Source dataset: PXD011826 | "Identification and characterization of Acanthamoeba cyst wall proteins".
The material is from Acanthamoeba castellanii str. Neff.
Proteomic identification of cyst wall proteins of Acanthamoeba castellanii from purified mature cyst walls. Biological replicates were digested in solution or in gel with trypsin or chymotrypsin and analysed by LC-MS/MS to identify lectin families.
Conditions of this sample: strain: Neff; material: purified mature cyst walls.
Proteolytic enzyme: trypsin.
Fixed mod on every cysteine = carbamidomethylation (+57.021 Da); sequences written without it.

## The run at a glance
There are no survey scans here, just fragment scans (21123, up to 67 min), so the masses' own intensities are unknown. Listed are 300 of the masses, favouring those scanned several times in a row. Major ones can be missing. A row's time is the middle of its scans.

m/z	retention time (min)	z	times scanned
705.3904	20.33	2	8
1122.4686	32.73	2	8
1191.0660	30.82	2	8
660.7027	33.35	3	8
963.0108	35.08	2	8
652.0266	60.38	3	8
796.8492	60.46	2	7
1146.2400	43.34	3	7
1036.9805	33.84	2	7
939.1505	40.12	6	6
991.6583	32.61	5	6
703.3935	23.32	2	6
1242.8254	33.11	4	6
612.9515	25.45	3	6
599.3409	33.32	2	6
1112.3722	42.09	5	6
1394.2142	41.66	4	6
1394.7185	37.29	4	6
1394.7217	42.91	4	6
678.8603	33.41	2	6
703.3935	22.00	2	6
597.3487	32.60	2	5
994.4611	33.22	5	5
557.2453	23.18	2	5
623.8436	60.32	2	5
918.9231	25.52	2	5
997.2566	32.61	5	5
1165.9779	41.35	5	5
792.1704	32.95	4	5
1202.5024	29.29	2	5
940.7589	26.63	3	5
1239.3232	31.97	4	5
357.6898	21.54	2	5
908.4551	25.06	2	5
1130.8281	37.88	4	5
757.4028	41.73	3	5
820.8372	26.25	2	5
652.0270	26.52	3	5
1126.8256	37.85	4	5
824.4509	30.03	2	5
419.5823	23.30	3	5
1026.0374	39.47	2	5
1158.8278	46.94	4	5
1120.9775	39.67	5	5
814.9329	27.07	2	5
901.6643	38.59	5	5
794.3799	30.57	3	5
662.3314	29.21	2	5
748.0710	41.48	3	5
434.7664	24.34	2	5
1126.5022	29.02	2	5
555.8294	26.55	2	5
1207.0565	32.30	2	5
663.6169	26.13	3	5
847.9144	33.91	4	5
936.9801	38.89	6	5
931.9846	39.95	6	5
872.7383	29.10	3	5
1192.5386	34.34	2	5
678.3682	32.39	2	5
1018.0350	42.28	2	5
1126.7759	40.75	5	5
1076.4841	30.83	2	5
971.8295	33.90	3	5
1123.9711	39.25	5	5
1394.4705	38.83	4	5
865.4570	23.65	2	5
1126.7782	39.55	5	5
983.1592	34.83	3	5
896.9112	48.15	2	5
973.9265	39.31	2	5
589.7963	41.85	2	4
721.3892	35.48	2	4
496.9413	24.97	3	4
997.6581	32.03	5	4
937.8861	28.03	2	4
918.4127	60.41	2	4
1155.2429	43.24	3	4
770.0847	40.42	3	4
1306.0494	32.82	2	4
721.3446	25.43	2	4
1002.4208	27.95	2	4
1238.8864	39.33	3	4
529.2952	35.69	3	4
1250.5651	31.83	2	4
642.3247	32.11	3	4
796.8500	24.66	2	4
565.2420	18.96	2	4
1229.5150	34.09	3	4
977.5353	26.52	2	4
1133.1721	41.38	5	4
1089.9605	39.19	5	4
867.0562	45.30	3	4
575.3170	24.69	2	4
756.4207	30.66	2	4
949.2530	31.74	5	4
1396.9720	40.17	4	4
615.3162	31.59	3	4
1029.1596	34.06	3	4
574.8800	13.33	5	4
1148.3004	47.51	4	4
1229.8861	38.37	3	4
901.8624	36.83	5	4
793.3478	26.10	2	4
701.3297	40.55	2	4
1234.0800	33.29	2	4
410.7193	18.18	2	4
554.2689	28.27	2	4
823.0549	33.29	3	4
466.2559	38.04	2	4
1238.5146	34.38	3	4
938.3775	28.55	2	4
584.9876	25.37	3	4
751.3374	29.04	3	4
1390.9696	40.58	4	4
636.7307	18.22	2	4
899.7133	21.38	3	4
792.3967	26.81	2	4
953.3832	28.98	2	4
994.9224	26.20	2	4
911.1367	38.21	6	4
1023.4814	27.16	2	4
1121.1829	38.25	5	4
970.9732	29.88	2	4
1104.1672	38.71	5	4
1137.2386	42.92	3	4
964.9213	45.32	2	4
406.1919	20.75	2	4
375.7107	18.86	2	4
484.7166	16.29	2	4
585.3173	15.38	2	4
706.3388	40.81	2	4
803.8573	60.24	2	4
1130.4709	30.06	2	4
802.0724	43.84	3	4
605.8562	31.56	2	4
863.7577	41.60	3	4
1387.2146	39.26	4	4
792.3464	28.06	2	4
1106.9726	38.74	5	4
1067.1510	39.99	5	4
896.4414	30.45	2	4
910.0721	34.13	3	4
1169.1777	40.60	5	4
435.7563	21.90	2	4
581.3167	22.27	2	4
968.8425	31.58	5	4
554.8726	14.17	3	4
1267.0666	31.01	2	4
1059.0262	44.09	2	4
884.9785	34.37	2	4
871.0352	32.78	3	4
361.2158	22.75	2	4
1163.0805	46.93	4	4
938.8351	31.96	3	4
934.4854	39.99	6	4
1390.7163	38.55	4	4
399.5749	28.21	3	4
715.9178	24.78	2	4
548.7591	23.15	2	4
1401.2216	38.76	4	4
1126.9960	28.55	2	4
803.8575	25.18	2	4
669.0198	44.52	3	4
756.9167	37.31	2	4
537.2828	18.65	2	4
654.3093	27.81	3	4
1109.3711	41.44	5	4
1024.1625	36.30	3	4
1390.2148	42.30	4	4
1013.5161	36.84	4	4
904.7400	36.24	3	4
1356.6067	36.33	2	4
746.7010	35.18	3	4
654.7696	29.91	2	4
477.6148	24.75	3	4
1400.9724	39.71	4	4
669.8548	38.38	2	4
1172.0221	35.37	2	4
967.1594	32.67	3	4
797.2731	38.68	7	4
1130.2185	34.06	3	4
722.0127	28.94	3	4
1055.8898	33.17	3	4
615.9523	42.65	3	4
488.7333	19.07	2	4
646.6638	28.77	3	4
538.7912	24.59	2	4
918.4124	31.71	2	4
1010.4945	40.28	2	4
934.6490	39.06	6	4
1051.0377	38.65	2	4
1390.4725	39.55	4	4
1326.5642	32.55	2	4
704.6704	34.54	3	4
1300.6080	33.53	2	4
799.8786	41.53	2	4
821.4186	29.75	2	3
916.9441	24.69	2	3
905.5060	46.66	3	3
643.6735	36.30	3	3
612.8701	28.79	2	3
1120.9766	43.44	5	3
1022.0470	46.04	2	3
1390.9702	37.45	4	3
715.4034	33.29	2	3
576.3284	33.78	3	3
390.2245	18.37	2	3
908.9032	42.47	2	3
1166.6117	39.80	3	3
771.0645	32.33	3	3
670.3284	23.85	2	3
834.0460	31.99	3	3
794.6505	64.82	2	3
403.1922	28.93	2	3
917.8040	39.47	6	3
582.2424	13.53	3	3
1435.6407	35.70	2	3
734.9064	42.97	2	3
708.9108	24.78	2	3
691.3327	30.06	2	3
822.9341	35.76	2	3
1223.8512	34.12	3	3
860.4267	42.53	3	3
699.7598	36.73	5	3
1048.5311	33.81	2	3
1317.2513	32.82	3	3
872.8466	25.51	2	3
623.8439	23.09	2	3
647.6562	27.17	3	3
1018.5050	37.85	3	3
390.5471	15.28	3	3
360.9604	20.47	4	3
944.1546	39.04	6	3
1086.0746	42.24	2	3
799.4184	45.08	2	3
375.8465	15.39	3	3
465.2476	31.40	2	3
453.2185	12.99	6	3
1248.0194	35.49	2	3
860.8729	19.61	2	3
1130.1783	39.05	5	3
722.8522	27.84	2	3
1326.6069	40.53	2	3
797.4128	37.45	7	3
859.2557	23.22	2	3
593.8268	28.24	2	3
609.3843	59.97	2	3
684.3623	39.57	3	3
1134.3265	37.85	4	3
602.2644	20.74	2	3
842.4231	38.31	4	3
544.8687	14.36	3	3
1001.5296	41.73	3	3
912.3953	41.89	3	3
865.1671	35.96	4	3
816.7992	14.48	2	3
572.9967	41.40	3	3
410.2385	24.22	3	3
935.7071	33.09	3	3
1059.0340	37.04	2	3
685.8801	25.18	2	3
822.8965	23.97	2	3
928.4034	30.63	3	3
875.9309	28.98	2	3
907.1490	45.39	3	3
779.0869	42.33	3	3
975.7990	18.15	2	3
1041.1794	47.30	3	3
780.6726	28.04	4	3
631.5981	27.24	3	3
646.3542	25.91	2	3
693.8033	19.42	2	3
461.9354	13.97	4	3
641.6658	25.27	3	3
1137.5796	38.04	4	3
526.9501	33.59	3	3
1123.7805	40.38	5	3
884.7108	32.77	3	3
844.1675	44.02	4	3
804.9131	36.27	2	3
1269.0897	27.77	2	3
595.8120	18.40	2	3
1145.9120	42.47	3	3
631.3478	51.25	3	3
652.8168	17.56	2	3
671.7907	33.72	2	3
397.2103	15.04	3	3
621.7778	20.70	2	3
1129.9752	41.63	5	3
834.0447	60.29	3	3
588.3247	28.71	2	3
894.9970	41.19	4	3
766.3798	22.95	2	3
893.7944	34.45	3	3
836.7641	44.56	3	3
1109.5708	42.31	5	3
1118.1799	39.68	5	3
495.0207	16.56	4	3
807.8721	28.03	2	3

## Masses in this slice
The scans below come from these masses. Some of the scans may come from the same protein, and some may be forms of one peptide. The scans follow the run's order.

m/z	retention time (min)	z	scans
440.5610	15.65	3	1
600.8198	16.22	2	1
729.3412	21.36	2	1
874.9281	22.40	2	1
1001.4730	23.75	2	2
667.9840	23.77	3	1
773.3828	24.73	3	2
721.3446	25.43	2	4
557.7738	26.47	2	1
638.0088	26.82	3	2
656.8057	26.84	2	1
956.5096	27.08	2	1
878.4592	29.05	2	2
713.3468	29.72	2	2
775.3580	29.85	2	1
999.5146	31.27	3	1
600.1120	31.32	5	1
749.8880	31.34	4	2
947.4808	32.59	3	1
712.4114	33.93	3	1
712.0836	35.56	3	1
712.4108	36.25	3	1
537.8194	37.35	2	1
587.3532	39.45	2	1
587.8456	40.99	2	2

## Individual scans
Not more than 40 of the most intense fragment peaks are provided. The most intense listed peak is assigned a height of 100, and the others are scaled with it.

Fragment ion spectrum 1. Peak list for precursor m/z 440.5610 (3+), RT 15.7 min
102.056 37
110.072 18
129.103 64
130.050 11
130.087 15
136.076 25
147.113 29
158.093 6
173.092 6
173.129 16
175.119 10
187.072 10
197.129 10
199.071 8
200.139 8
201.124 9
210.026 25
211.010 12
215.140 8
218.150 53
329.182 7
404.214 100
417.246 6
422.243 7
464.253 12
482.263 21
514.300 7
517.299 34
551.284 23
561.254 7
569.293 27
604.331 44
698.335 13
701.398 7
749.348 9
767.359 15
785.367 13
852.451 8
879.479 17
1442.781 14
Labelled peaks: {"147.113": "y1", "218.150": "y2", "404.214": "y4", "517.299": "y5", "604.331": "y6", "129.103": "y1-H2O", "130.087": "y1-NH3", "200.139": "y2-H2O", "201.124": "y2-NH3", "329.182": "y3-H2O", "482.263": "b4-H2O", "569.293": "b5-H2O", "698.335": "b6-H2O", "785.367": "b7-H2O", "102.056": "a1", "215.140": "a2", "187.072": "int GE"}
Sequences that fit:
  ELKESESLGEAK	highly likely, 90%
Protein: HAM1-like N-terminal domain-containing protein (ACA1_113500, L8H497)

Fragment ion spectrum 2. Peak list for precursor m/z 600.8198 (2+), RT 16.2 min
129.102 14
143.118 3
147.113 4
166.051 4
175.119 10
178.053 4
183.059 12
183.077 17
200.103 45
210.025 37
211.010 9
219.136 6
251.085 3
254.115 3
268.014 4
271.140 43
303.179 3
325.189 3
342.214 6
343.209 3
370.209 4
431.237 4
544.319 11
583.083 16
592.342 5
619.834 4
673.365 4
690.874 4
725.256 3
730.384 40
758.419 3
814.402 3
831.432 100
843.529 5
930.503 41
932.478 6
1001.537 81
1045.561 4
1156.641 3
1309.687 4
Labelled peaks: {"175.119": "y1", "303.179": "y2", "431.237": "y3", "544.319": "y4", "673.365": "y5", "730.384": "y6", "831.432": "y7", "930.503": "y8", "1001.537": "y9", "200.103": "b2", "271.140": "b3", "370.209": "b4", "814.402": "y7-NH3", "183.077": "b2-NH3", "254.115": "b3-NH3", "342.214": "a4"}
Sequences that fit:
  AQAVTGEIQQR	almost certain, 99%
Protein: HAM1-like N-terminal domain-containing protein (ACA1_113500, L8H497)

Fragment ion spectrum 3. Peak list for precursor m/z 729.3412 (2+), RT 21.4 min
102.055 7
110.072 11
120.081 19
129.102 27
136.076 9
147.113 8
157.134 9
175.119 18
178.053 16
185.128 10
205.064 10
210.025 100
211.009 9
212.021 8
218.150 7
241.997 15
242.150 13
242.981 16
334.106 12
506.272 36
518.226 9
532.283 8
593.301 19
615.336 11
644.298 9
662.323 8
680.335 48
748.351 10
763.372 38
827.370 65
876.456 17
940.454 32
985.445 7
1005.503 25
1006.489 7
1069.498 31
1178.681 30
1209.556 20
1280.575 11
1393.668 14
Labelled peaks: {"175.119": "y1", "506.272": "y4", "593.301": "y5", "680.335": "y6", "827.370": "y7", "940.454": "y8", "1069.498": "y9", "185.128": "b2", "242.150": "b3", "518.226": "b5", "662.323": "y6-H2O", "763.372": "y7-CH4SO", "876.456": "y8-CH4SO", "1005.503": "y9-CH4SO", "1209.556": "y11-CH4SO", "157.134": "a2", "205.064": "int GM(ox)", "334.106": "int GM(ox)E", "102.055": "immonium E", "120.081": "immonium F"}
Sequences that fit:
  LAGM(ox)EIM(ox)SSPSFR	almost certain, 99%
Protein: HAM1-like N-terminal domain-containing protein (ACA1_113500, L8H497)

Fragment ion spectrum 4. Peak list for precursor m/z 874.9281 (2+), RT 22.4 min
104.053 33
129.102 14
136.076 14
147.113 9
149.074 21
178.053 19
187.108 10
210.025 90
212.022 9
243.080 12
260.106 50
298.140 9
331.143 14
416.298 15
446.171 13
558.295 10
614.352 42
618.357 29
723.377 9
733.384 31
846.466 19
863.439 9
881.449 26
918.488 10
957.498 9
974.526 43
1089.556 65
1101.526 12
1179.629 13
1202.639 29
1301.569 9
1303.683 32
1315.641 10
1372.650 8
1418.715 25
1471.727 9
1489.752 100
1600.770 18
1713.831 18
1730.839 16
Labelled peaks: {"147.113": "y1", "416.298": "y3", "618.357": "y5", "733.384": "y6", "846.466": "y7", "974.526": "y8", "1089.556": "y9", "1202.639": "y10", "1303.683": "y11", "1418.715": "y12", "1489.752": "y13", "260.106": "b2", "331.143": "b3", "446.171": "b4", "129.102": "y1-H2O", "957.498": "y8-NH3", "1471.727": "y13-H2O", "1600.770": "y14-NH3", "243.080": "b2-NH3", "104.053": "immonium M"}
Sequences that fit:
  MQADTIN(deam)QIDSDRIK	almost certain, 99%
Protein: HAM1-like N-terminal domain-containing protein (ACA1_113500, L8H497)

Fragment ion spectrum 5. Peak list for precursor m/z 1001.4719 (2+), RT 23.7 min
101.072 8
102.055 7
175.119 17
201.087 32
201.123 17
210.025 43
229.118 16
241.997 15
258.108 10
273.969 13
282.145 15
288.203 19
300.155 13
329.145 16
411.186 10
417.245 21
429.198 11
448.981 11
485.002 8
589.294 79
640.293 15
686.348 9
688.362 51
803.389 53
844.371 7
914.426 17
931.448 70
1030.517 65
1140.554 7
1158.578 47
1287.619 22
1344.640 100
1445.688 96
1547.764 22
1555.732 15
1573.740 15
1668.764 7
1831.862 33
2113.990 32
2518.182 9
Labelled peaks: {"175.119": "y1", "288.203": "y2", "417.245": "y3", "589.294": "y5", "688.362": "y6", "803.389": "y7", "931.448": "y8", "1030.517": "y9", "1158.578": "y10", "1287.619": "y11", "1344.640": "y12", "1445.688": "y13", "1573.740": "y14", "229.118": "b2", "300.155": "b3", "429.198": "b4", "844.371": "b8", "914.426": "y8-NH3", "1555.732": "y14-H2O", "282.145": "b3-H2O", "411.186": "b4-H2O", "640.293": "b6-H2O", "102.055": "a1", "201.123": "a2", "201.087": "int AE", "258.108": "int EQ", "329.145": "int AEQ", "101.072": "immonium Q"}
Sequences that fit:
  EVAEQTGEQVQDVGDELR	almost certain, 99%
Protein: HAM1-like N-terminal domain-containing protein (ACA1_113500, L8H497)

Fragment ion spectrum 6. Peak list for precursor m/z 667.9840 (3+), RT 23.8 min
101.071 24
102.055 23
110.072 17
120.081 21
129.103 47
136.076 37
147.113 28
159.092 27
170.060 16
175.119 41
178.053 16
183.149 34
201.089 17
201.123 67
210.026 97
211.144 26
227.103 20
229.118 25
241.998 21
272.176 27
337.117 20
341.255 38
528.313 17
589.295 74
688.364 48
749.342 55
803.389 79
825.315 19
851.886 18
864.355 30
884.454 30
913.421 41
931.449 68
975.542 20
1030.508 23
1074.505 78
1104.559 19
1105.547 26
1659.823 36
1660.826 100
Same neutral mass as scan 5, at another charge and at about the same time. Recurring here: scan 5's b2, y1, y5, y6, y7, y8 and y9.
Labelled peaks: {"175.119": "y1", "589.295": "y5", "688.364": "y6", "803.389": "y7", "931.449": "y8", "1030.508": "y9", "229.118": "b2", "102.055": "a1", "201.123": "a2", "101.071": "immonium Q"}
Sequences that fit:
  EVAEQTGEQVQDVGDELR	highly likely, 90%
Protein: HAM1-like N-terminal domain-containing protein (ACA1_113500, L8H497)

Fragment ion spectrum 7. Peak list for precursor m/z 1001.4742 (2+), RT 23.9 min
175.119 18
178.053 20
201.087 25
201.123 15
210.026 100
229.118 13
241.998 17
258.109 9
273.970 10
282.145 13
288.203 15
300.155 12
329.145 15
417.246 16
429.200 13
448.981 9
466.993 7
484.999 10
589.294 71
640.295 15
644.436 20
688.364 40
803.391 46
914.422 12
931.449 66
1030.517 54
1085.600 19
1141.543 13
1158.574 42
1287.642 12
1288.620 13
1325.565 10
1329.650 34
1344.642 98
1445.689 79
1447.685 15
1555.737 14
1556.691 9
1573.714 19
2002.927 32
The same neutral mass as scan 6, at another charge and at about the same time. Recurring here: scan 6's b2, y1, y5, y6, y7, y8 and y9.
Labelled peaks: {"175.119": "y1", "288.203": "y2", "417.246": "y3", "589.294": "y5", "688.364": "y6", "803.391": "y7", "931.449": "y8", "1030.517": "y9", "1158.574": "y10", "1344.642": "y12", "1445.689": "y13", "229.118": "b2", "300.155": "b3", "429.200": "b4", "914.422": "y8-NH3", "1141.543": "y10-NH3", "1555.737": "y14-H2O", "282.145": "b3-H2O", "640.295": "b6-H2O", "201.123": "a2", "201.087": "int AE", "258.109": "int EQ", "329.145": "int AEQ"}
Sequences that fit:
  EVAEQTGEQVQDVGDELR	almost certain, 99%
Protein: HAM1-like N-terminal domain-containing protein (ACA1_113500, L8H497)

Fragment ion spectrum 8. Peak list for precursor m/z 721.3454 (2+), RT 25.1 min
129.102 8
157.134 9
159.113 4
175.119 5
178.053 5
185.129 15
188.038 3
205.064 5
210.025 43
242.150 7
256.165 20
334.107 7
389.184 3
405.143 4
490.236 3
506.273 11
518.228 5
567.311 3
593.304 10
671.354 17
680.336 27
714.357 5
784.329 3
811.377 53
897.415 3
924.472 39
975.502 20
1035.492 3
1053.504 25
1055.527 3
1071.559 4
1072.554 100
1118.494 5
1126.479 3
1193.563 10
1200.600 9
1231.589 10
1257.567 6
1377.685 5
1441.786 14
Relative to scan 3, the neutral mass is about 15.99 Da lighter. Shared peaks include that scan's b2, b3, b5, y1, y4, y5 and y6. Shifted by that mass: that scan's y7 to 811.377, y9 to 1053.504.
Labelled peaks: {"175.119": "y1", "506.273": "y4", "593.304": "y5", "680.336": "y6", "811.377": "y7", "1053.504": "y9", "1257.567": "y11", "185.129": "b2", "242.150": "b3", "389.184": "b4", "518.228": "b5", "1035.492": "y9-H2O", "1193.563": "y11-CH4SO", "567.311": "b6-CH4SO", "157.134": "a2", "490.236": "a5", "205.064": "int GM(ox)", "334.107": "int GM(ox)E", "405.143": "int AGM(ox)E"}
Sequences that fit:
  LAGM(ox)EIMSSPSFR	almost certain, 99%
Protein: HAM1-like N-terminal domain-containing protein (ACA1_113500, L8H497)

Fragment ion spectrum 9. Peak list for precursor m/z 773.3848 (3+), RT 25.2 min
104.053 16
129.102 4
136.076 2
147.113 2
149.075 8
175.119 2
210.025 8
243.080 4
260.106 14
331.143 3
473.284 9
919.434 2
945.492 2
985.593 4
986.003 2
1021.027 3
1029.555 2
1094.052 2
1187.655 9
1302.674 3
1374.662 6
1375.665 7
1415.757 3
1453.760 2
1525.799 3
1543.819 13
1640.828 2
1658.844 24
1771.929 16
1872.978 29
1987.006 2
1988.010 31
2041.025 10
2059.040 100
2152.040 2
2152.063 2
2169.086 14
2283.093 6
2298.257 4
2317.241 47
Against scan 4, the neutral mass is about 569.29 Da heavier. The peaks in common include scan 4's b2 and b3. Moved by the same mass: scan 4's y3 to 985.593 (y8 here), y5 to 1187.655 (y10 here), y6 to 1302.674 (y11 here), y7 to 1415.757 (y12 here), y8 to 1543.819 (y13 here).
Labelled peaks: {"175.119": "y1", "473.284": "y4", "985.593": "y8", "1187.655": "y10", "1302.674": "y11", "1415.757": "y12", "1543.819": "y13", "1658.844": "y14", "1771.929": "y15", "1872.978": "y16", "1988.010": "y17", "2059.040": "y18", "1094.052": "y19++", "260.106": "b2", "331.143": "b3", "1525.799": "y13-H2O", "1640.828": "y14-H2O", "2041.025": "y18-H2O", "1021.027": "y18-H2O++", "2169.086": "y19-H2O", "243.080": "b2-NH3", "104.053": "immonium M"}
Sequences that fit:
  MQADTIN(deam)QIDSDRIKDLANR	highly likely, 95%
Protein: HAM1-like N-terminal domain-containing protein (ACA1_113500, L8H497)

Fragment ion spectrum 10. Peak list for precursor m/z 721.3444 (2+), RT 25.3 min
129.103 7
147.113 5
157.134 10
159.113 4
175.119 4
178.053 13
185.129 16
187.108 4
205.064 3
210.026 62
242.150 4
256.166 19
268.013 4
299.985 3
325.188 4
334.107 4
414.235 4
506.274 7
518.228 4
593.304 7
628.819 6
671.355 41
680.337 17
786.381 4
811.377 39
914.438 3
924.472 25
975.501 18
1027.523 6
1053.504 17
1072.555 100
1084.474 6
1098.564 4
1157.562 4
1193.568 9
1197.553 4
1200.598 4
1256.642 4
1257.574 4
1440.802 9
Same precursor as scan 8 and at about the same time. Recurring here: scan 8's b3, b5, y1, y4, y5, y6, y7 and y9.
Labelled peaks: {"175.119": "y1", "506.274": "y4", "593.304": "y5", "680.337": "y6", "811.377": "y7", "1053.504": "y9", "185.129": "b2", "242.150": "b3", "518.228": "b5", "1193.568": "y11-CH4SO", "325.188": "b4-CH4SO", "157.134": "a2", "334.107": "int GM(ox)E"}
Sequences that fit:
  LAGM(ox)EIMSSPSFR	almost certain, 99%
Protein: HAM1-like N-terminal domain-containing protein (ACA1_113500, L8H497)

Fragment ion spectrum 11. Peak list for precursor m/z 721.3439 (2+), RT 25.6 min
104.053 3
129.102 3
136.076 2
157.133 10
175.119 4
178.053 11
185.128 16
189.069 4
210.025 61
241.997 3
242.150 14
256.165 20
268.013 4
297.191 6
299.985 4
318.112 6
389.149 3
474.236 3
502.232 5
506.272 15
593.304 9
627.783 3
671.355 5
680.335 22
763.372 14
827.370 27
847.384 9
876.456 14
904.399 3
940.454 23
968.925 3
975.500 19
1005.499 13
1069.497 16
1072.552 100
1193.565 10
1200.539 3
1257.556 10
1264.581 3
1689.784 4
The same precursor as scan 10 and at about the same time. A modification may sit on another residue here, which would move the fragments between the two sites. The peaks in common include scan 10's b2, b3, y1, y4, y5 and y6.
Labelled peaks: {"175.119": "y1", "506.272": "y4", "593.304": "y5", "680.335": "y6", "827.370": "y7", "940.454": "y8", "1069.497": "y9", "1200.539": "y10", "1257.556": "y11", "185.128": "b2", "242.150": "b3", "502.232": "b5", "763.372": "y7-CH4SO", "876.456": "y8-CH4SO", "1005.499": "y9-CH4SO", "1193.565": "y11-CH4SO", "157.133": "a2", "474.236": "a5", "318.112": "int GME", "389.149": "int AGME", "104.053": "immonium M"}
Sequences that fit:
  LAGMEIM(ox)SSPSFR	almost certain, 99%
Protein: HAM1-like N-terminal domain-containing protein (ACA1_113500, L8H497)

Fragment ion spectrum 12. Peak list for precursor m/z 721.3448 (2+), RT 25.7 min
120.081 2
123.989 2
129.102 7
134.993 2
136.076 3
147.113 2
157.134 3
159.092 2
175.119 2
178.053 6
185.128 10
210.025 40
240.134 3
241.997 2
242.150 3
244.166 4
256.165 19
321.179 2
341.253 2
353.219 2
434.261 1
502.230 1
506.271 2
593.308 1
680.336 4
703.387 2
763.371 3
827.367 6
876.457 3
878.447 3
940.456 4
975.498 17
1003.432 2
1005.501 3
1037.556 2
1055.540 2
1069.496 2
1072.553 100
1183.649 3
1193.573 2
The same precursor as scan 10 and at about the same time. A modification may sit on another residue here, which would move the fragments between the two sites. The peaks in common include scan 10's b2, b3, y1, y4, y5 and y6.
Labelled peaks: {"175.119": "y1", "506.271": "y4", "593.308": "y5", "680.336": "y6", "827.367": "y7", "940.456": "y8", "1069.496": "y9", "185.128": "b2", "242.150": "b3", "502.230": "b5", "763.371": "y7-CH4SO", "876.457": "y8-CH4SO", "1005.501": "y9-CH4SO", "157.134": "a2", "120.081": "immonium F"}
Sequences that fit:
  LAGMEIM(ox)SSPSFR	almost certain, 99%
Protein: HAM1-like N-terminal domain-containing protein (ACA1_113500, L8H497)

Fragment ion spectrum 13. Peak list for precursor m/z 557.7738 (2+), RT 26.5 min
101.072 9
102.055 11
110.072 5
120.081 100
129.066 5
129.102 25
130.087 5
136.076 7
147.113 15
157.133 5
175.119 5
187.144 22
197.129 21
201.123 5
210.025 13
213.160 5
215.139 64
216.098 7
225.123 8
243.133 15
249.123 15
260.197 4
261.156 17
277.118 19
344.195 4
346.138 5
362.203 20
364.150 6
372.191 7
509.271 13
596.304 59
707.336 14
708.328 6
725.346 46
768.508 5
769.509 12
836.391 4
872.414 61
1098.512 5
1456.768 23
Labelled peaks: {"147.113": "y1", "261.156": "y2", "362.203": "y3", "509.271": "y4", "596.304": "y5", "725.346": "y6", "872.414": "y7", "243.133": "b2", "129.102": "y1-H2O", "130.087": "y1-NH3", "344.195": "y3-H2O", "707.336": "y6-H2O", "225.123": "b2-H2O", "372.191": "b3-H2O", "102.055": "a1", "215.139": "a2", "216.098": "int TN", "249.123": "int FT", "277.118": "int FE", "346.138": "int FES-H2O", "364.150": "int FES", "120.081": "immonium F"}
Sequences that fit:
  ELFESFTNK	almost certain, 99%
Protein: HAM1-like N-terminal domain-containing protein (ACA1_113500, L8H497)

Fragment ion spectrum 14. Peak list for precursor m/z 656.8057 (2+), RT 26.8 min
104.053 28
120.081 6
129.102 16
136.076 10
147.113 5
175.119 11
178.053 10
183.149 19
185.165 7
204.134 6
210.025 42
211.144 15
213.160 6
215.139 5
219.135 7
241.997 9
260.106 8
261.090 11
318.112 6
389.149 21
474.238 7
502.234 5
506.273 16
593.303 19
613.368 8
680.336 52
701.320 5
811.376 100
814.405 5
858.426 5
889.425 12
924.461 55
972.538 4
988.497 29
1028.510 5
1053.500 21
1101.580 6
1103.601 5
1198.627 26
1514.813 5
Compared with scan 11, the neutral mass is about 129.08 Da lighter. The peaks in common include that scan's y1, y4, y5 and y6. Shifted by that mass: scan 11's y8 to 811.376 (y7 here).
Labelled peaks: {"175.119": "y1", "506.273": "y4", "593.303": "y5", "680.336": "y6", "811.376": "y7", "924.461": "y8", "1053.500": "y9", "260.106": "b3", "389.149": "b4", "502.234": "b5", "474.238": "a5", "261.090": "int ME", "318.112": "int GME", "104.053": "immonium M", "120.081": "immonium F"}
Sequences that fit:
  AGMEIMSSPSFR	almost certain, 99%
Protein: HAM1-like N-terminal domain-containing protein (ACA1_113500, L8H497)

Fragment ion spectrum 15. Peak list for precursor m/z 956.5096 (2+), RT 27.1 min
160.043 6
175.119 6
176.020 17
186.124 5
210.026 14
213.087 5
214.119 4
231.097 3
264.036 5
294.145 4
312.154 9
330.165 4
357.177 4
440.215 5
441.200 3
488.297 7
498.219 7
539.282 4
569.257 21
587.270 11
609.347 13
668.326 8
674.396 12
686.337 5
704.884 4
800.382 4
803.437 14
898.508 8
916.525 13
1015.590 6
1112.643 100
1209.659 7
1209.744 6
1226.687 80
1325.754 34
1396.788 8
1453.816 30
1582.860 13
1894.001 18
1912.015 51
Labelled peaks: {"175.119": "y1", "488.297": "y5", "674.396": "y7", "803.437": "y8", "916.525": "y9", "1015.590": "y10", "1112.643": "y11", "1226.687": "y12", "1325.754": "y13", "1396.788": "y14", "1453.816": "y15", "1582.860": "y16", "231.097": "b2", "330.165": "b3", "587.270": "b6", "686.337": "b7", "800.382": "b8", "898.508": "y9-H2O", "1209.659": "y12-NH3", "213.087": "b2-H2O", "312.154": "b3-H2O", "441.200": "b4-H2O", "498.219": "b5-H2O", "569.257": "b6-H2O", "668.326": "b7-H2O", "1912.015": "precursor", "186.124": "int GK", "214.119": "int VN", "357.177": "int VEGA"}
Sequences that fit:
  ETVEGAVNPVLESVGAGKR	almost certain, 99%
Protein: HAM1-like N-terminal domain-containing protein (ACA1_113500, L8H497)

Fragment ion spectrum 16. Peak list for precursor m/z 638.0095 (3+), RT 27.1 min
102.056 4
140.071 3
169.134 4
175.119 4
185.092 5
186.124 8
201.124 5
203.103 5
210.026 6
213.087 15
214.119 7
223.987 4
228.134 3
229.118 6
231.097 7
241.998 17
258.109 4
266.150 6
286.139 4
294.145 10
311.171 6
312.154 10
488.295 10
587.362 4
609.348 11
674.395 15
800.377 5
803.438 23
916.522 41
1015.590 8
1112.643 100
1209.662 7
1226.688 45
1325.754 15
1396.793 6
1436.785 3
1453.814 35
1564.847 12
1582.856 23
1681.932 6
Same neutral mass as scan 15, in a different charge state and at about the same time. Shared peaks include scan 15's y9, y10, y11, y12, y13, y14, y15 and y16.
Labelled peaks: {"175.119": "y1", "488.295": "y5", "587.362": "y6", "674.395": "y7", "803.438": "y8", "916.522": "y9", "1015.590": "y10", "1112.643": "y11", "1226.688": "y12", "1325.754": "y13", "1396.793": "y14", "1453.814": "y15", "1582.856": "y16", "1681.932": "y17", "231.097": "b2", "800.377": "b8", "1209.662": "y12-NH3", "1436.785": "y15-NH3", "1564.847": "y16-H2O", "213.087": "b2-H2O", "312.154": "b3-H2O", "102.056": "a1", "203.103": "a2", "186.124": "int GK", "201.124": "int TV", "214.119": "int VN", "228.134": "int GAV", "229.118": "int VE", "258.109": "int EGA", "286.139": "int VEG", "311.171": "int VNP"}
Sequences that fit:
  ETVEGAVNPVLESVGAGKR	almost certain, 99%
Protein: HAM1-like N-terminal domain-containing protein (ACA1_113500, L8H497)

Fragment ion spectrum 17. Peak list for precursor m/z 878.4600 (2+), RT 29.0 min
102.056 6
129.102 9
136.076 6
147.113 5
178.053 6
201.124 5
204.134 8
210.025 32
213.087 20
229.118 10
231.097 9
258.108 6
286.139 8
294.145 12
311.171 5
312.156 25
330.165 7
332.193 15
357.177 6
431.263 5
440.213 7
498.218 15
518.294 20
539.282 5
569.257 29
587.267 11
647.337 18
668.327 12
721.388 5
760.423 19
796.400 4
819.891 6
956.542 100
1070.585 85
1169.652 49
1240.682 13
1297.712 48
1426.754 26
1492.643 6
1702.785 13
Against scan 15, this peptide measures about 156.10 Da lighter. Shared peaks include scan 15's b2, b3 and b6. Moved by the same mass: that scan's y5 to 332.193 (y4 here), y7 to 518.294 (y6 here), y8 to 647.337 (y7 here), y9 to 760.423 (y8 here), y11 to 956.542 (y10 here).
Labelled peaks: {"147.113": "y1", "204.134": "y2", "332.193": "y4", "431.263": "y5", "518.294": "y6", "647.337": "y7", "760.423": "y8", "956.542": "y10", "1070.585": "y11", "1169.652": "y12", "1240.682": "y13", "1297.712": "y14", "1426.754": "y15", "231.097": "b2", "330.165": "b3", "587.267": "b6", "129.102": "y1-H2O", "213.087": "b2-H2O", "312.156": "b3-H2O", "498.218": "b5-H2O", "569.257": "b6-H2O", "668.327": "b7-H2O", "102.056": "a1", "201.124": "int TV", "229.118": "int VE", "258.108": "int EGA", "286.139": "int VEG", "311.171": "int VNP", "357.177": "int VEGA"}
Sequences that fit:
  ETVEGAVNPVLESVGAGK	almost certain, 99%
Protein: HAM1-like N-terminal domain-containing protein (ACA1_113500, L8H497)

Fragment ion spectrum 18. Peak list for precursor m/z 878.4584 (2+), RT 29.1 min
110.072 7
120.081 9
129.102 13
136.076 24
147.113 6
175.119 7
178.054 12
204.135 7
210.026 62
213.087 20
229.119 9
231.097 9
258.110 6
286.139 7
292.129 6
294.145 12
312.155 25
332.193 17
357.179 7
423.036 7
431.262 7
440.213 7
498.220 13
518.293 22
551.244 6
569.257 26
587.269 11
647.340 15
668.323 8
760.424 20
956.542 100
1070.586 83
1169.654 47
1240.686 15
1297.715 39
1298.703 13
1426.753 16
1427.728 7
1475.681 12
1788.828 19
Same precursor as scan 17 and at about the same time. Recurring here: scan 17's y7, y8, y10, y11, y12, y13, y14 and y15.
Labelled peaks: {"147.113": "y1", "204.135": "y2", "332.193": "y4", "431.262": "y5", "518.293": "y6", "647.340": "y7", "760.424": "y8", "956.542": "y10", "1070.586": "y11", "1169.654": "y12", "1240.686": "y13", "1297.715": "y14", "1426.753": "y15", "231.097": "b2", "587.269": "b6", "129.102": "y1-H2O", "213.087": "b2-H2O", "312.155": "b3-H2O", "498.220": "b5-H2O", "569.257": "b6-H2O", "668.323": "b7-H2O", "229.119": "int VE", "258.110": "int EGA", "286.139": "int VEG", "357.179": "int VEGA"}
Sequences that fit:
  ETVEGAVNPVLESVGAGK	almost certain, 99%
Protein: HAM1-like N-terminal domain-containing protein (ACA1_113500, L8H497)

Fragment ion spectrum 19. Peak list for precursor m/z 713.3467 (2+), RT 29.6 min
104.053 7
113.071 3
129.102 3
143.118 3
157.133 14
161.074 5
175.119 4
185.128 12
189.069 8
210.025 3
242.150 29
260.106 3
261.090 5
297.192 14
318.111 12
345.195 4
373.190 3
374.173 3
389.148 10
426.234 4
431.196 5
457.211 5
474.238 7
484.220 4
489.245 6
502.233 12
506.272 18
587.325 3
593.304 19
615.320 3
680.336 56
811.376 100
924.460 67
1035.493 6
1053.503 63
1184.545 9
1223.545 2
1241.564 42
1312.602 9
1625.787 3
Relative to scan 11, this peptide measures about 15.99 Da lighter. Recurring here: scan 11's b2, b3, b5, y1, y4, y5 and y6. Moved by the same mass: that scan's y7 to 811.376, y8 to 924.460, y9 to 1053.503, y10 to 1184.545, y11 to 1241.564.
Labelled peaks: {"175.119": "y1", "506.272": "y4", "593.304": "y5", "680.336": "y6", "811.376": "y7", "924.460": "y8", "1053.503": "y9", "1184.545": "y10", "1241.564": "y11", "1312.602": "y12", "185.128": "b2", "242.150": "b3", "373.190": "b4", "502.233": "b5", "615.320": "b6", "489.245": "y4-NH3", "1035.493": "y9-H2O", "1223.545": "y11-H2O", "484.220": "b5-H2O", "157.133": "a2", "345.195": "a4", "474.238": "a5", "587.325": "a6", "161.074": "int GM-CO", "189.069": "int GM", "260.106": "int AGM", "261.090": "int ME", "318.111": "int GME", "374.173": "int MEI", "389.148": "int AGME", "431.196": "int GMEI", "104.053": "immonium M"}
Sequences that fit:
  LAGMEIMSSPSFR	almost certain, 99%
Protein: HAM1-like N-terminal domain-containing protein (ACA1_113500, L8H497)

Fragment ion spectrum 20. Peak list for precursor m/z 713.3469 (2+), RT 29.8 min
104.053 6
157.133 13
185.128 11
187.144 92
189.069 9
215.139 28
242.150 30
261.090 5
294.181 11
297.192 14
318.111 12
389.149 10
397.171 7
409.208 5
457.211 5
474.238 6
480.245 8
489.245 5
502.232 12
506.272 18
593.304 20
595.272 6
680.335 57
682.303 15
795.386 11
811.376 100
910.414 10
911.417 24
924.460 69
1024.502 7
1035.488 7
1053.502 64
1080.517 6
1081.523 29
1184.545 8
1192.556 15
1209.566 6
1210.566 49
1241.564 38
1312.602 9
The same precursor as scan 19 and at about the same time. The peaks in common include scan 19's y5, y6, y7, y8, y9, y10, y11 and y12.
Labelled peaks: {"506.272": "y4", "593.304": "y5", "680.335": "y6", "811.376": "y7", "924.460": "y8", "1053.502": "y9", "1184.545": "y10", "1241.564": "y11", "1312.602": "y12", "185.128": "b2", "242.150": "b3", "502.232": "b5", "489.245": "y4-NH3", "1035.488": "y9-H2O", "157.133": "a2", "474.238": "a5", "189.069": "int GM", "261.090": "int ME", "318.111": "int GME", "389.149": "int AGME", "104.053": "immonium M"}
Sequences that fit:
  LAGMEIMSSPSFR	almost certain, 99%
Protein: HAM1-like N-terminal domain-containing protein (ACA1_113500, L8H497)

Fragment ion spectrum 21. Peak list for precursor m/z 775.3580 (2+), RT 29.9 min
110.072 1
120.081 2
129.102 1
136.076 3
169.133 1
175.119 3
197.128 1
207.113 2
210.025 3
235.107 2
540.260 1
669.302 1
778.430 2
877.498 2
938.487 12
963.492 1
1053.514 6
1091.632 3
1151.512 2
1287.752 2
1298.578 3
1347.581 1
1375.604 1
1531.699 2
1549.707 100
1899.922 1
Labelled peaks: no ion series assigned
Sequences that fit: no confident match

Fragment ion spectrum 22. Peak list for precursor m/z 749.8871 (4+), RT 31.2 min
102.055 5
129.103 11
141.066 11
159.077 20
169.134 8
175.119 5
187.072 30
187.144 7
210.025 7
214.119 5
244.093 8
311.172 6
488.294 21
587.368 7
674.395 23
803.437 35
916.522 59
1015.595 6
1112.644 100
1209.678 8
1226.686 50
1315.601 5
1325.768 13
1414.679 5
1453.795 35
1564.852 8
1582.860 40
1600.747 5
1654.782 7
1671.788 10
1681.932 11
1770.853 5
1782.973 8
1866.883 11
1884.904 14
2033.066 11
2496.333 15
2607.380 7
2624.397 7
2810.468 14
Against scan 16, the neutral mass is about 1084.51 Da heavier. Recurring here: that scan's y7, y8, y9, y10, y11, y12, y16 and y17. Shifted by that mass: scan 16's b8 to 1884.904 (b18 here).
Labelled peaks: {"175.119": "y1", "488.294": "y5", "587.368": "y6", "674.395": "y7", "803.437": "y8", "916.522": "y9", "1015.595": "y10", "1112.644": "y11", "1226.686": "y12", "1582.860": "y16", "1681.932": "y17", "1782.973": "y18", "2496.333": "y24", "2624.397": "y25", "2810.468": "y27", "187.072": "b2", "244.093": "b3", "1414.679": "b13", "1600.747": "b15", "1671.788": "b16", "1770.853": "b17", "1884.904": "b18", "1564.852": "y16-H2O", "2607.380": "y25-NH3", "1866.883": "b18-H2O", "159.077": "a2", "214.119": "int VN", "311.172": "int VNP", "102.055": "immonium E"}
Sequences that fit:
  GEGEQTQNLKETVEGAVNPVLESVGAGKR	almost certain, 99%
Protein: HAM1-like N-terminal domain-containing protein (ACA1_113500, L8H497)

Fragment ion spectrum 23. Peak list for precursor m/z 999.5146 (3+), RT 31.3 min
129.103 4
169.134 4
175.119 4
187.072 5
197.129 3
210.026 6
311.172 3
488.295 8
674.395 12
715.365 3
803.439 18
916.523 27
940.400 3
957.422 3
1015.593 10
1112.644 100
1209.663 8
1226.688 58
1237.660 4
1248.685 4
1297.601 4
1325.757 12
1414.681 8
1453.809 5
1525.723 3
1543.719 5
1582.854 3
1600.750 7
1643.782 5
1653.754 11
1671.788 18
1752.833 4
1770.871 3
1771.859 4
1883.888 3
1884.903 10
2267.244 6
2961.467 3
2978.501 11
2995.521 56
The same neutral mass as scan 22, in a different charge state and at about the same time. Shared peaks include that scan's y5, y7, y8, y9, y10, y11, y12 and y16.
Labelled peaks: {"175.119": "y1", "488.295": "y5", "674.395": "y7", "803.439": "y8", "916.523": "y9", "1015.593": "y10", "1112.644": "y11", "1226.688": "y12", "1325.757": "y13", "1453.809": "y15", "1582.854": "y16", "2267.244": "y22", "1248.685": "y24++", "187.072": "b2", "957.422": "b9", "1414.681": "b13", "1543.719": "b14", "1600.750": "b15", "1671.788": "b16", "1884.903": "b18", "1209.663": "y12-NH3", "940.400": "b9-NH3", "1297.601": "b12-H2O", "1525.723": "b14-H2O", "1752.833": "b17-H2O", "1643.782": "a16", "169.134": "int PV-CO", "197.129": "int PV", "311.172": "int VNP"}
Sequences that fit:
  GEGEQTQNLKETVEGAVNPVLESVGAGKR	almost certain, 99%
Protein: HAM1-like N-terminal domain-containing protein (ACA1_113500, L8H497)

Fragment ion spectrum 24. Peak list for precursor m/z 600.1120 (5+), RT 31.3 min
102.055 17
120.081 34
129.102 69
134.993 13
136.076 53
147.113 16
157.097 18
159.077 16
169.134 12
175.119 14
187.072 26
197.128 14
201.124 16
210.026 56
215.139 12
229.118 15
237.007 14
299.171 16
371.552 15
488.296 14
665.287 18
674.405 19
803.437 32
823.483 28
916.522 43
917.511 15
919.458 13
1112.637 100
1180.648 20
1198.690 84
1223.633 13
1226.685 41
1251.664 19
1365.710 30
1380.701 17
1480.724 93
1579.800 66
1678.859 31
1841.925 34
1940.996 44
Same neutral mass as scan 23, at another charge and at about the same time. Recurring here: that scan's b2, y1, y5, y8, y9, y11 and y12.
Labelled peaks: {"175.119": "y1", "488.296": "y5", "803.437": "y8", "916.522": "y9", "1112.637": "y11", "371.552": "y11+++", "1226.685": "y12", "187.072": "b2", "159.077": "a2", "102.055": "immonium E"}
Sequences that fit:
  GEGEQTQNLKETVEGAVNPVLESVGAGKR	highly likely, 90%
Protein: HAM1-like N-terminal domain-containing protein (ACA1_113500, L8H497)

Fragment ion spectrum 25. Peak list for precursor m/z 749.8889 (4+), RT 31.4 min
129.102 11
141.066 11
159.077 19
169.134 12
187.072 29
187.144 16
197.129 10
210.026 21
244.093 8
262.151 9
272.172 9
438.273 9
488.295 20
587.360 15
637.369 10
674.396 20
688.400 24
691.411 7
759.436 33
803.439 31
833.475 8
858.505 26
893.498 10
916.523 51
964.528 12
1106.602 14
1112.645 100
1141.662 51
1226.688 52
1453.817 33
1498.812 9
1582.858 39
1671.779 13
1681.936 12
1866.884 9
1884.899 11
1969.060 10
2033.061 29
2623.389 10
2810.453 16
The same neutral mass as scan 24, in a different charge state and at about the same time. Shared peaks include scan 24's b2, y5, y8, y9, y11 and y12.
Labelled peaks: {"488.295": "y5", "587.360": "y6", "674.396": "y7", "803.439": "y8", "916.523": "y9", "1112.645": "y11", "1226.688": "y12", "1453.817": "y15", "1582.858": "y16", "1681.936": "y17", "2810.453": "y27", "187.072": "b2", "244.093": "b3", "1671.779": "b16", "1884.899": "b18", "1866.884": "b18-H2O", "159.077": "a2", "169.134": "int PV-CO", "197.129": "int PV"}
Sequences that fit:
  GEGEQTQNLKETVEGAVNPVLESVGAGKR	highly likely, 90%
Protein: HAM1-like N-terminal domain-containing protein (ACA1_113500, L8H497)

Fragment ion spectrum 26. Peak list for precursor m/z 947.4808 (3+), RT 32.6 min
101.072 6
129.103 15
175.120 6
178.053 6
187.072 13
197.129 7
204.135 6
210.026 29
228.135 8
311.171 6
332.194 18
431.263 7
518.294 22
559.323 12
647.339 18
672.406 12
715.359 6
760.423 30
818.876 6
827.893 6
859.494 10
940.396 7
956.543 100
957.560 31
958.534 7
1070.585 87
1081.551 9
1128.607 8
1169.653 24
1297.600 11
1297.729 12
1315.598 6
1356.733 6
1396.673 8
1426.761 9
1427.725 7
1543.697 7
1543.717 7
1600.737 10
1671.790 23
Compared with scan 22, this peptide measures about 156.10 Da lighter. Recurring here: that scan's b2, b15 and b16. Shifted by that mass: scan 22's y5 to 332.194 (y4 here), y6 to 431.263 (y5 here), y7 to 518.294 (y6 here), y8 to 647.339 (y7 here), y9 to 760.423 (y8 here).
Labelled peaks: {"204.135": "y2", "332.194": "y4", "431.263": "y5", "518.294": "y6", "647.339": "y7", "760.423": "y8", "859.494": "y9", "956.543": "y10", "1070.585": "y11", "1169.653": "y12", "1297.729": "y14", "1426.761": "y15", "187.072": "b2", "1543.717": "b14", "1600.737": "b15", "1671.790": "b16", "129.103": "y1-H2O", "940.396": "b9-NH3", "1297.600": "b12-H2O", "1396.673": "b13-H2O", "827.893": "b16-NH3++", "197.129": "int PV", "228.135": "int NL", "311.171": "int VNP", "101.072": "immonium Q"}
Sequences that fit:
  GEGEQTQNLKETVEGAVNPVLESVGAGK	almost certain, 99%
Protein: HAM1-like N-terminal domain-containing protein (ACA1_113500, L8H497)

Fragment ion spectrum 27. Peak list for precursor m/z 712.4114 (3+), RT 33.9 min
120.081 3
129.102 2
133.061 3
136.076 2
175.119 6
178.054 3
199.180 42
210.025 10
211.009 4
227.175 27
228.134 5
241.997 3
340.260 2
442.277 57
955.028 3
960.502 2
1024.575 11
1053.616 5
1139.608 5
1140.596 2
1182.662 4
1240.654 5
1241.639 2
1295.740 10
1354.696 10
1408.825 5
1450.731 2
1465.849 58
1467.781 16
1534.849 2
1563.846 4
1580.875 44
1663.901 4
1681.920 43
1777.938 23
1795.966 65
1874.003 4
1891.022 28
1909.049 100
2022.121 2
Labelled peaks: {"175.119": "y1", "442.277": "y4", "1053.616": "y9", "1182.662": "y10", "1295.740": "y11", "1408.825": "y12", "1465.849": "y13", "1580.875": "y14", "1681.920": "y15", "1795.966": "y16", "1909.049": "y17", "955.028": "y17++", "2022.121": "y18", "227.175": "b2", "340.260": "b3", "1563.846": "y14-NH3", "1663.901": "y15-H2O", "1891.022": "y17-H2O", "199.180": "a2", "228.134": "int LN"}
Sequences that fit:
  LILNTN(deam)GIIEIINRDPAVR	highly likely, 90%
Protein: HAM1-like N-terminal domain-containing protein (ACA1_113500, L8H497)

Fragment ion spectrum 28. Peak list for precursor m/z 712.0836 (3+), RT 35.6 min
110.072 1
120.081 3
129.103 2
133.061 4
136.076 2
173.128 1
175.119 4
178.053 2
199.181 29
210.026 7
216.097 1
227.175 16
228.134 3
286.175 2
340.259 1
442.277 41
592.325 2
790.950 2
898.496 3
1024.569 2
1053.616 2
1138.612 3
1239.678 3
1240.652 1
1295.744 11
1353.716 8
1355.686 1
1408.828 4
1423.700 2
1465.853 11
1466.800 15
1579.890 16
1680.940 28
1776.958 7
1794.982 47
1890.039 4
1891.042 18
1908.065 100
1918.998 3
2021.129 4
Relative to scan 27, this peptide measures about 0.98 Da lighter. The peaks in common include scan 27's b2, b3, y1, y4, y9, y11, y12 and y13. Shifted by that mass: scan 27's y14 to 1579.890, y15 to 1680.940, y16 to 1794.982, y17 to 1908.065.
Labelled peaks: {"175.119": "y1", "442.277": "y4", "1053.616": "y9", "1295.744": "y11", "1408.828": "y12", "1465.853": "y13", "1579.890": "y14", "1680.940": "y15", "1794.982": "y16", "1908.065": "y17", "227.175": "b2", "340.259": "b3", "1776.958": "y16-H2O", "1890.039": "y17-H2O", "1891.042": "y17-NH3", "199.181": "a2", "216.097": "int NT", "228.134": "int LN"}
Sequences that fit:
  LILNTNGIIEIINRDPAVR	almost certain, 99%
Protein: HAM1-like N-terminal domain-containing protein (ACA1_113500, L8H497)

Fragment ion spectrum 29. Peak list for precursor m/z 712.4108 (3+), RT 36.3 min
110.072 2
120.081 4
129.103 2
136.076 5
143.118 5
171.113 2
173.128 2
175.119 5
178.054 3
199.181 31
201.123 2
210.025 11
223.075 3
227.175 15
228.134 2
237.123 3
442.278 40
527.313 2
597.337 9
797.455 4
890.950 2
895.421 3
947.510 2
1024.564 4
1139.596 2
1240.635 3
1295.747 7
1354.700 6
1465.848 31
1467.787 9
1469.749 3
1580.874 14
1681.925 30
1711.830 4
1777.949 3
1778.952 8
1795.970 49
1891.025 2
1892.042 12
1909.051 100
Same precursor as scan 27, but 2 min later. The peaks in common include that scan's y1, y4, y11, y13, y14, y15, y16 and y17.
Labelled peaks: {"175.119": "y1", "442.278": "y4", "527.313": "y9++", "1295.747": "y11", "1465.848": "y13", "1580.874": "y14", "1681.925": "y15", "1795.970": "y16", "1909.051": "y17", "227.175": "b2", "1777.949": "y16-H2O", "1778.952": "y16-NH3", "1891.025": "y17-H2O", "1892.042": "y17-NH3", "199.181": "a2", "143.118": "int GI-CO", "171.113": "int GI", "228.134": "int LN"}
Sequences that fit:
  LILNTN(deam)GIIEIINRDPAVR	highly likely, 95%
Protein: HAM1-like N-terminal domain-containing protein (ACA1_113500, L8H497)

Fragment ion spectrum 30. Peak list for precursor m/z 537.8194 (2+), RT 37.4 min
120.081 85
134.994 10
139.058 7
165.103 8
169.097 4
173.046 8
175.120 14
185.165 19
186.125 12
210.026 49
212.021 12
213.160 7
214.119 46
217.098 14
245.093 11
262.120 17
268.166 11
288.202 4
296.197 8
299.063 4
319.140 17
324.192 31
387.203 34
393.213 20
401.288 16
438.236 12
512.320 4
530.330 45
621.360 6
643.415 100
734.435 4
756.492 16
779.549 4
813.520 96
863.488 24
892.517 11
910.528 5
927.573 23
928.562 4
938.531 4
Labelled peaks: {"175.120": "y1", "288.202": "y2", "401.288": "y3", "530.330": "y4", "643.415": "y5", "756.492": "y6", "813.520": "y7", "927.573": "y8", "262.120": "b2", "319.140": "b3", "512.320": "y4-H2O", "910.528": "y8-NH3", "245.093": "b2-NH3", "120.081": "immonium F"}
Sequences that fit:
  FNGLLELLR	almost certain, 99%
Protein: HAM1-like N-terminal domain-containing protein (ACA1_113500, L8H497)

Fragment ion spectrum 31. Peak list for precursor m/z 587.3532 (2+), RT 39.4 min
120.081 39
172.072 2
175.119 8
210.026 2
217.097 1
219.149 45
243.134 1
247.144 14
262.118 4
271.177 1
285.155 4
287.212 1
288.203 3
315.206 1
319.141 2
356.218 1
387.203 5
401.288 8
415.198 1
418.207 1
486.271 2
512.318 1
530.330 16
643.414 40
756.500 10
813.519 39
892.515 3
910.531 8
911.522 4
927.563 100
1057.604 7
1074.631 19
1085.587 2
Compared with scan 30, this peptide measures about 99.07 Da heavier. Recurring here: scan 30's y1, y2, y3, y4, y5, y6, y7 and y8. Moved by the same mass: that scan's b3 to 418.207 (b4 here).
Labelled peaks: {"175.119": "y1", "288.203": "y2", "401.288": "y3", "530.330": "y4", "643.414": "y5", "756.500": "y6", "813.519": "y7", "927.563": "y8", "1074.631": "y9", "247.144": "b2", "418.207": "b4", "271.177": "y2-NH3", "512.318": "y4-H2O", "910.531": "y8-NH3", "1057.604": "y9-NH3", "219.149": "a2", "172.072": "int NG", "243.134": "int LE", "262.118": "int FN", "285.155": "int NGL", "319.141": "int FNG", "356.218": "int LLE", "120.081": "immonium F"}
Sequences that fit:
  VFNGLLELLR	almost certain, 99%
Protein: HAM1-like N-terminal domain-containing protein (ACA1_113500, L8H497)

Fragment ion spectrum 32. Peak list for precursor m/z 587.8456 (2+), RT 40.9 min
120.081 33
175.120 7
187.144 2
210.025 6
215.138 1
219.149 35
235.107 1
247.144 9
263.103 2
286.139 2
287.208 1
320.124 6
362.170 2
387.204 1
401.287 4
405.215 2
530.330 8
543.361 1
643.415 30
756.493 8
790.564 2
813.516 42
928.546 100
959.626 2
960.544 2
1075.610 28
Relative to scan 31, this peptide measures about 0.98 Da heavier. Recurring here: scan 31's b2, y1, y3, y4, y5, y6 and y7. Moved by the same mass: scan 31's y8 to 928.546, y9 to 1075.610.
Labelled peaks: {"175.120": "y1", "401.287": "y3", "530.330": "y4", "643.415": "y5", "756.493": "y6", "813.516": "y7", "928.546": "y8", "1075.610": "y9", "247.144": "b2", "362.170": "b3", "219.149": "a2", "235.107": "int FN(deam)-CO", "263.103": "int FN(deam)", "286.139": "int N(deam)GL", "320.124": "int FN(deam)G", "120.081": "immonium F"}
Sequences that fit:
  VFN(deam)GLLELLR	almost certain, 99%
Protein: HAM1-like N-terminal domain-containing protein (ACA1_113500, L8H497)

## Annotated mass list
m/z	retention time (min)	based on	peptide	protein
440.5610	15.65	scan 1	ELKESESLGEAK	HAM1-like N-terminal domain-containing protein (L8H497)
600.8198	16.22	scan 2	AQAVTGEIQQR	HAM1-like N-terminal domain-containing protein (L8H497)
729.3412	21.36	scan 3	LAGM(ox)EIM(ox)SSPSFR	HAM1-like N-terminal domain-containing protein (L8H497)
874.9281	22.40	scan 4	MQADTIN(deam)QIDSDRIK	HAM1-like N-terminal domain-containing protein (L8H497)
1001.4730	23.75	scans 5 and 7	EVAEQTGEQVQDVGDELR	HAM1-like N-terminal domain-containing protein (L8H497)
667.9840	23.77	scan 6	EVAEQTGEQVQDVGDELR	HAM1-like N-terminal domain-containing protein (L8H497)
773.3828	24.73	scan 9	MQADTIN(deam)QIDSDRIKDLANR	HAM1-like N-terminal domain-containing protein (L8H497)
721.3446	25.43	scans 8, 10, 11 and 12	LAGMEIM(ox)SSPSFR	HAM1-like N-terminal domain-containing protein (L8H497)
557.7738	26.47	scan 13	ELFESFTNK	HAM1-like N-terminal domain-containing protein (L8H497)
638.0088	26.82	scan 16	ETVEGAVNPVLESVGAGKR	HAM1-like N-terminal domain-containing protein (L8H497)
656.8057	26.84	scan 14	AGMEIMSSPSFR	HAM1-like N-terminal domain-containing protein (L8H497)
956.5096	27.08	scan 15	ETVEGAVNPVLESVGAGKR	HAM1-like N-terminal domain-containing protein (L8H497)
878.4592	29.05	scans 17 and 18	ETVEGAVNPVLESVGAGK	HAM1-like N-terminal domain-containing protein (L8H497)
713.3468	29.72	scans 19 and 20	LAGMEIMSSPSFR	HAM1-like N-terminal domain-containing protein (L8H497)
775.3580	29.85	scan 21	unknown	-
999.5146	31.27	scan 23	GEGEQTQNLKETVEGAVNPVLESVGAGKR	HAM1-like N-terminal domain-containing protein (L8H497)
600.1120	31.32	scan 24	GEGEQTQNLKETVEGAVNPVLESVGAGKR	HAM1-like N-terminal domain-containing protein (L8H497)
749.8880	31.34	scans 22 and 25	GEGEQTQNLKETVEGAVNPVLESVGAGKR	HAM1-like N-terminal domain-containing protein (L8H497)
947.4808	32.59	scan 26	GEGEQTQNLKETVEGAVNPVLESVGAGK	HAM1-like N-terminal domain-containing protein (L8H497)
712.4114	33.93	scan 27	LILNTN(deam)GIIEIINRDPAVR	HAM1-like N-terminal domain-containing protein (L8H497)
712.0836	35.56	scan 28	LILNTNGIIEIINRDPAVR	HAM1-like N-terminal domain-containing protein (L8H497)
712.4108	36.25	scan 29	LILNTN(deam)GIIEIINRDPAVR	HAM1-like N-terminal domain-containing protein (L8H497)
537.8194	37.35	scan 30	FNGLLELLR	HAM1-like N-terminal domain-containing protein (L8H497)
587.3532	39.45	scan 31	VFNGLLELLR	HAM1-like N-terminal domain-containing protein (L8H497)
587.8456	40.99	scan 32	VFN(deam)GLLELLR	HAM1-like N-terminal domain-containing protein (L8H497)

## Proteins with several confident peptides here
- Scans 1, 2, 3, 4, 5, 6, 7, 8, 9, 10, 11, 12, 13, 14, 15, 16, 17, 18, 19, 20, 22, 23, 24, 25, 26, 27, 28, 29, 30, 31 and 32: 15 peptides of HAM1-like N-terminal domain-containing protein (ACA1_113500, L8H497). These scans cover residues 87-106, 113-125, 172-183, 208-218, 229-257, 288-297, 305-322, 336-344 and 349-367 of its 685 residues.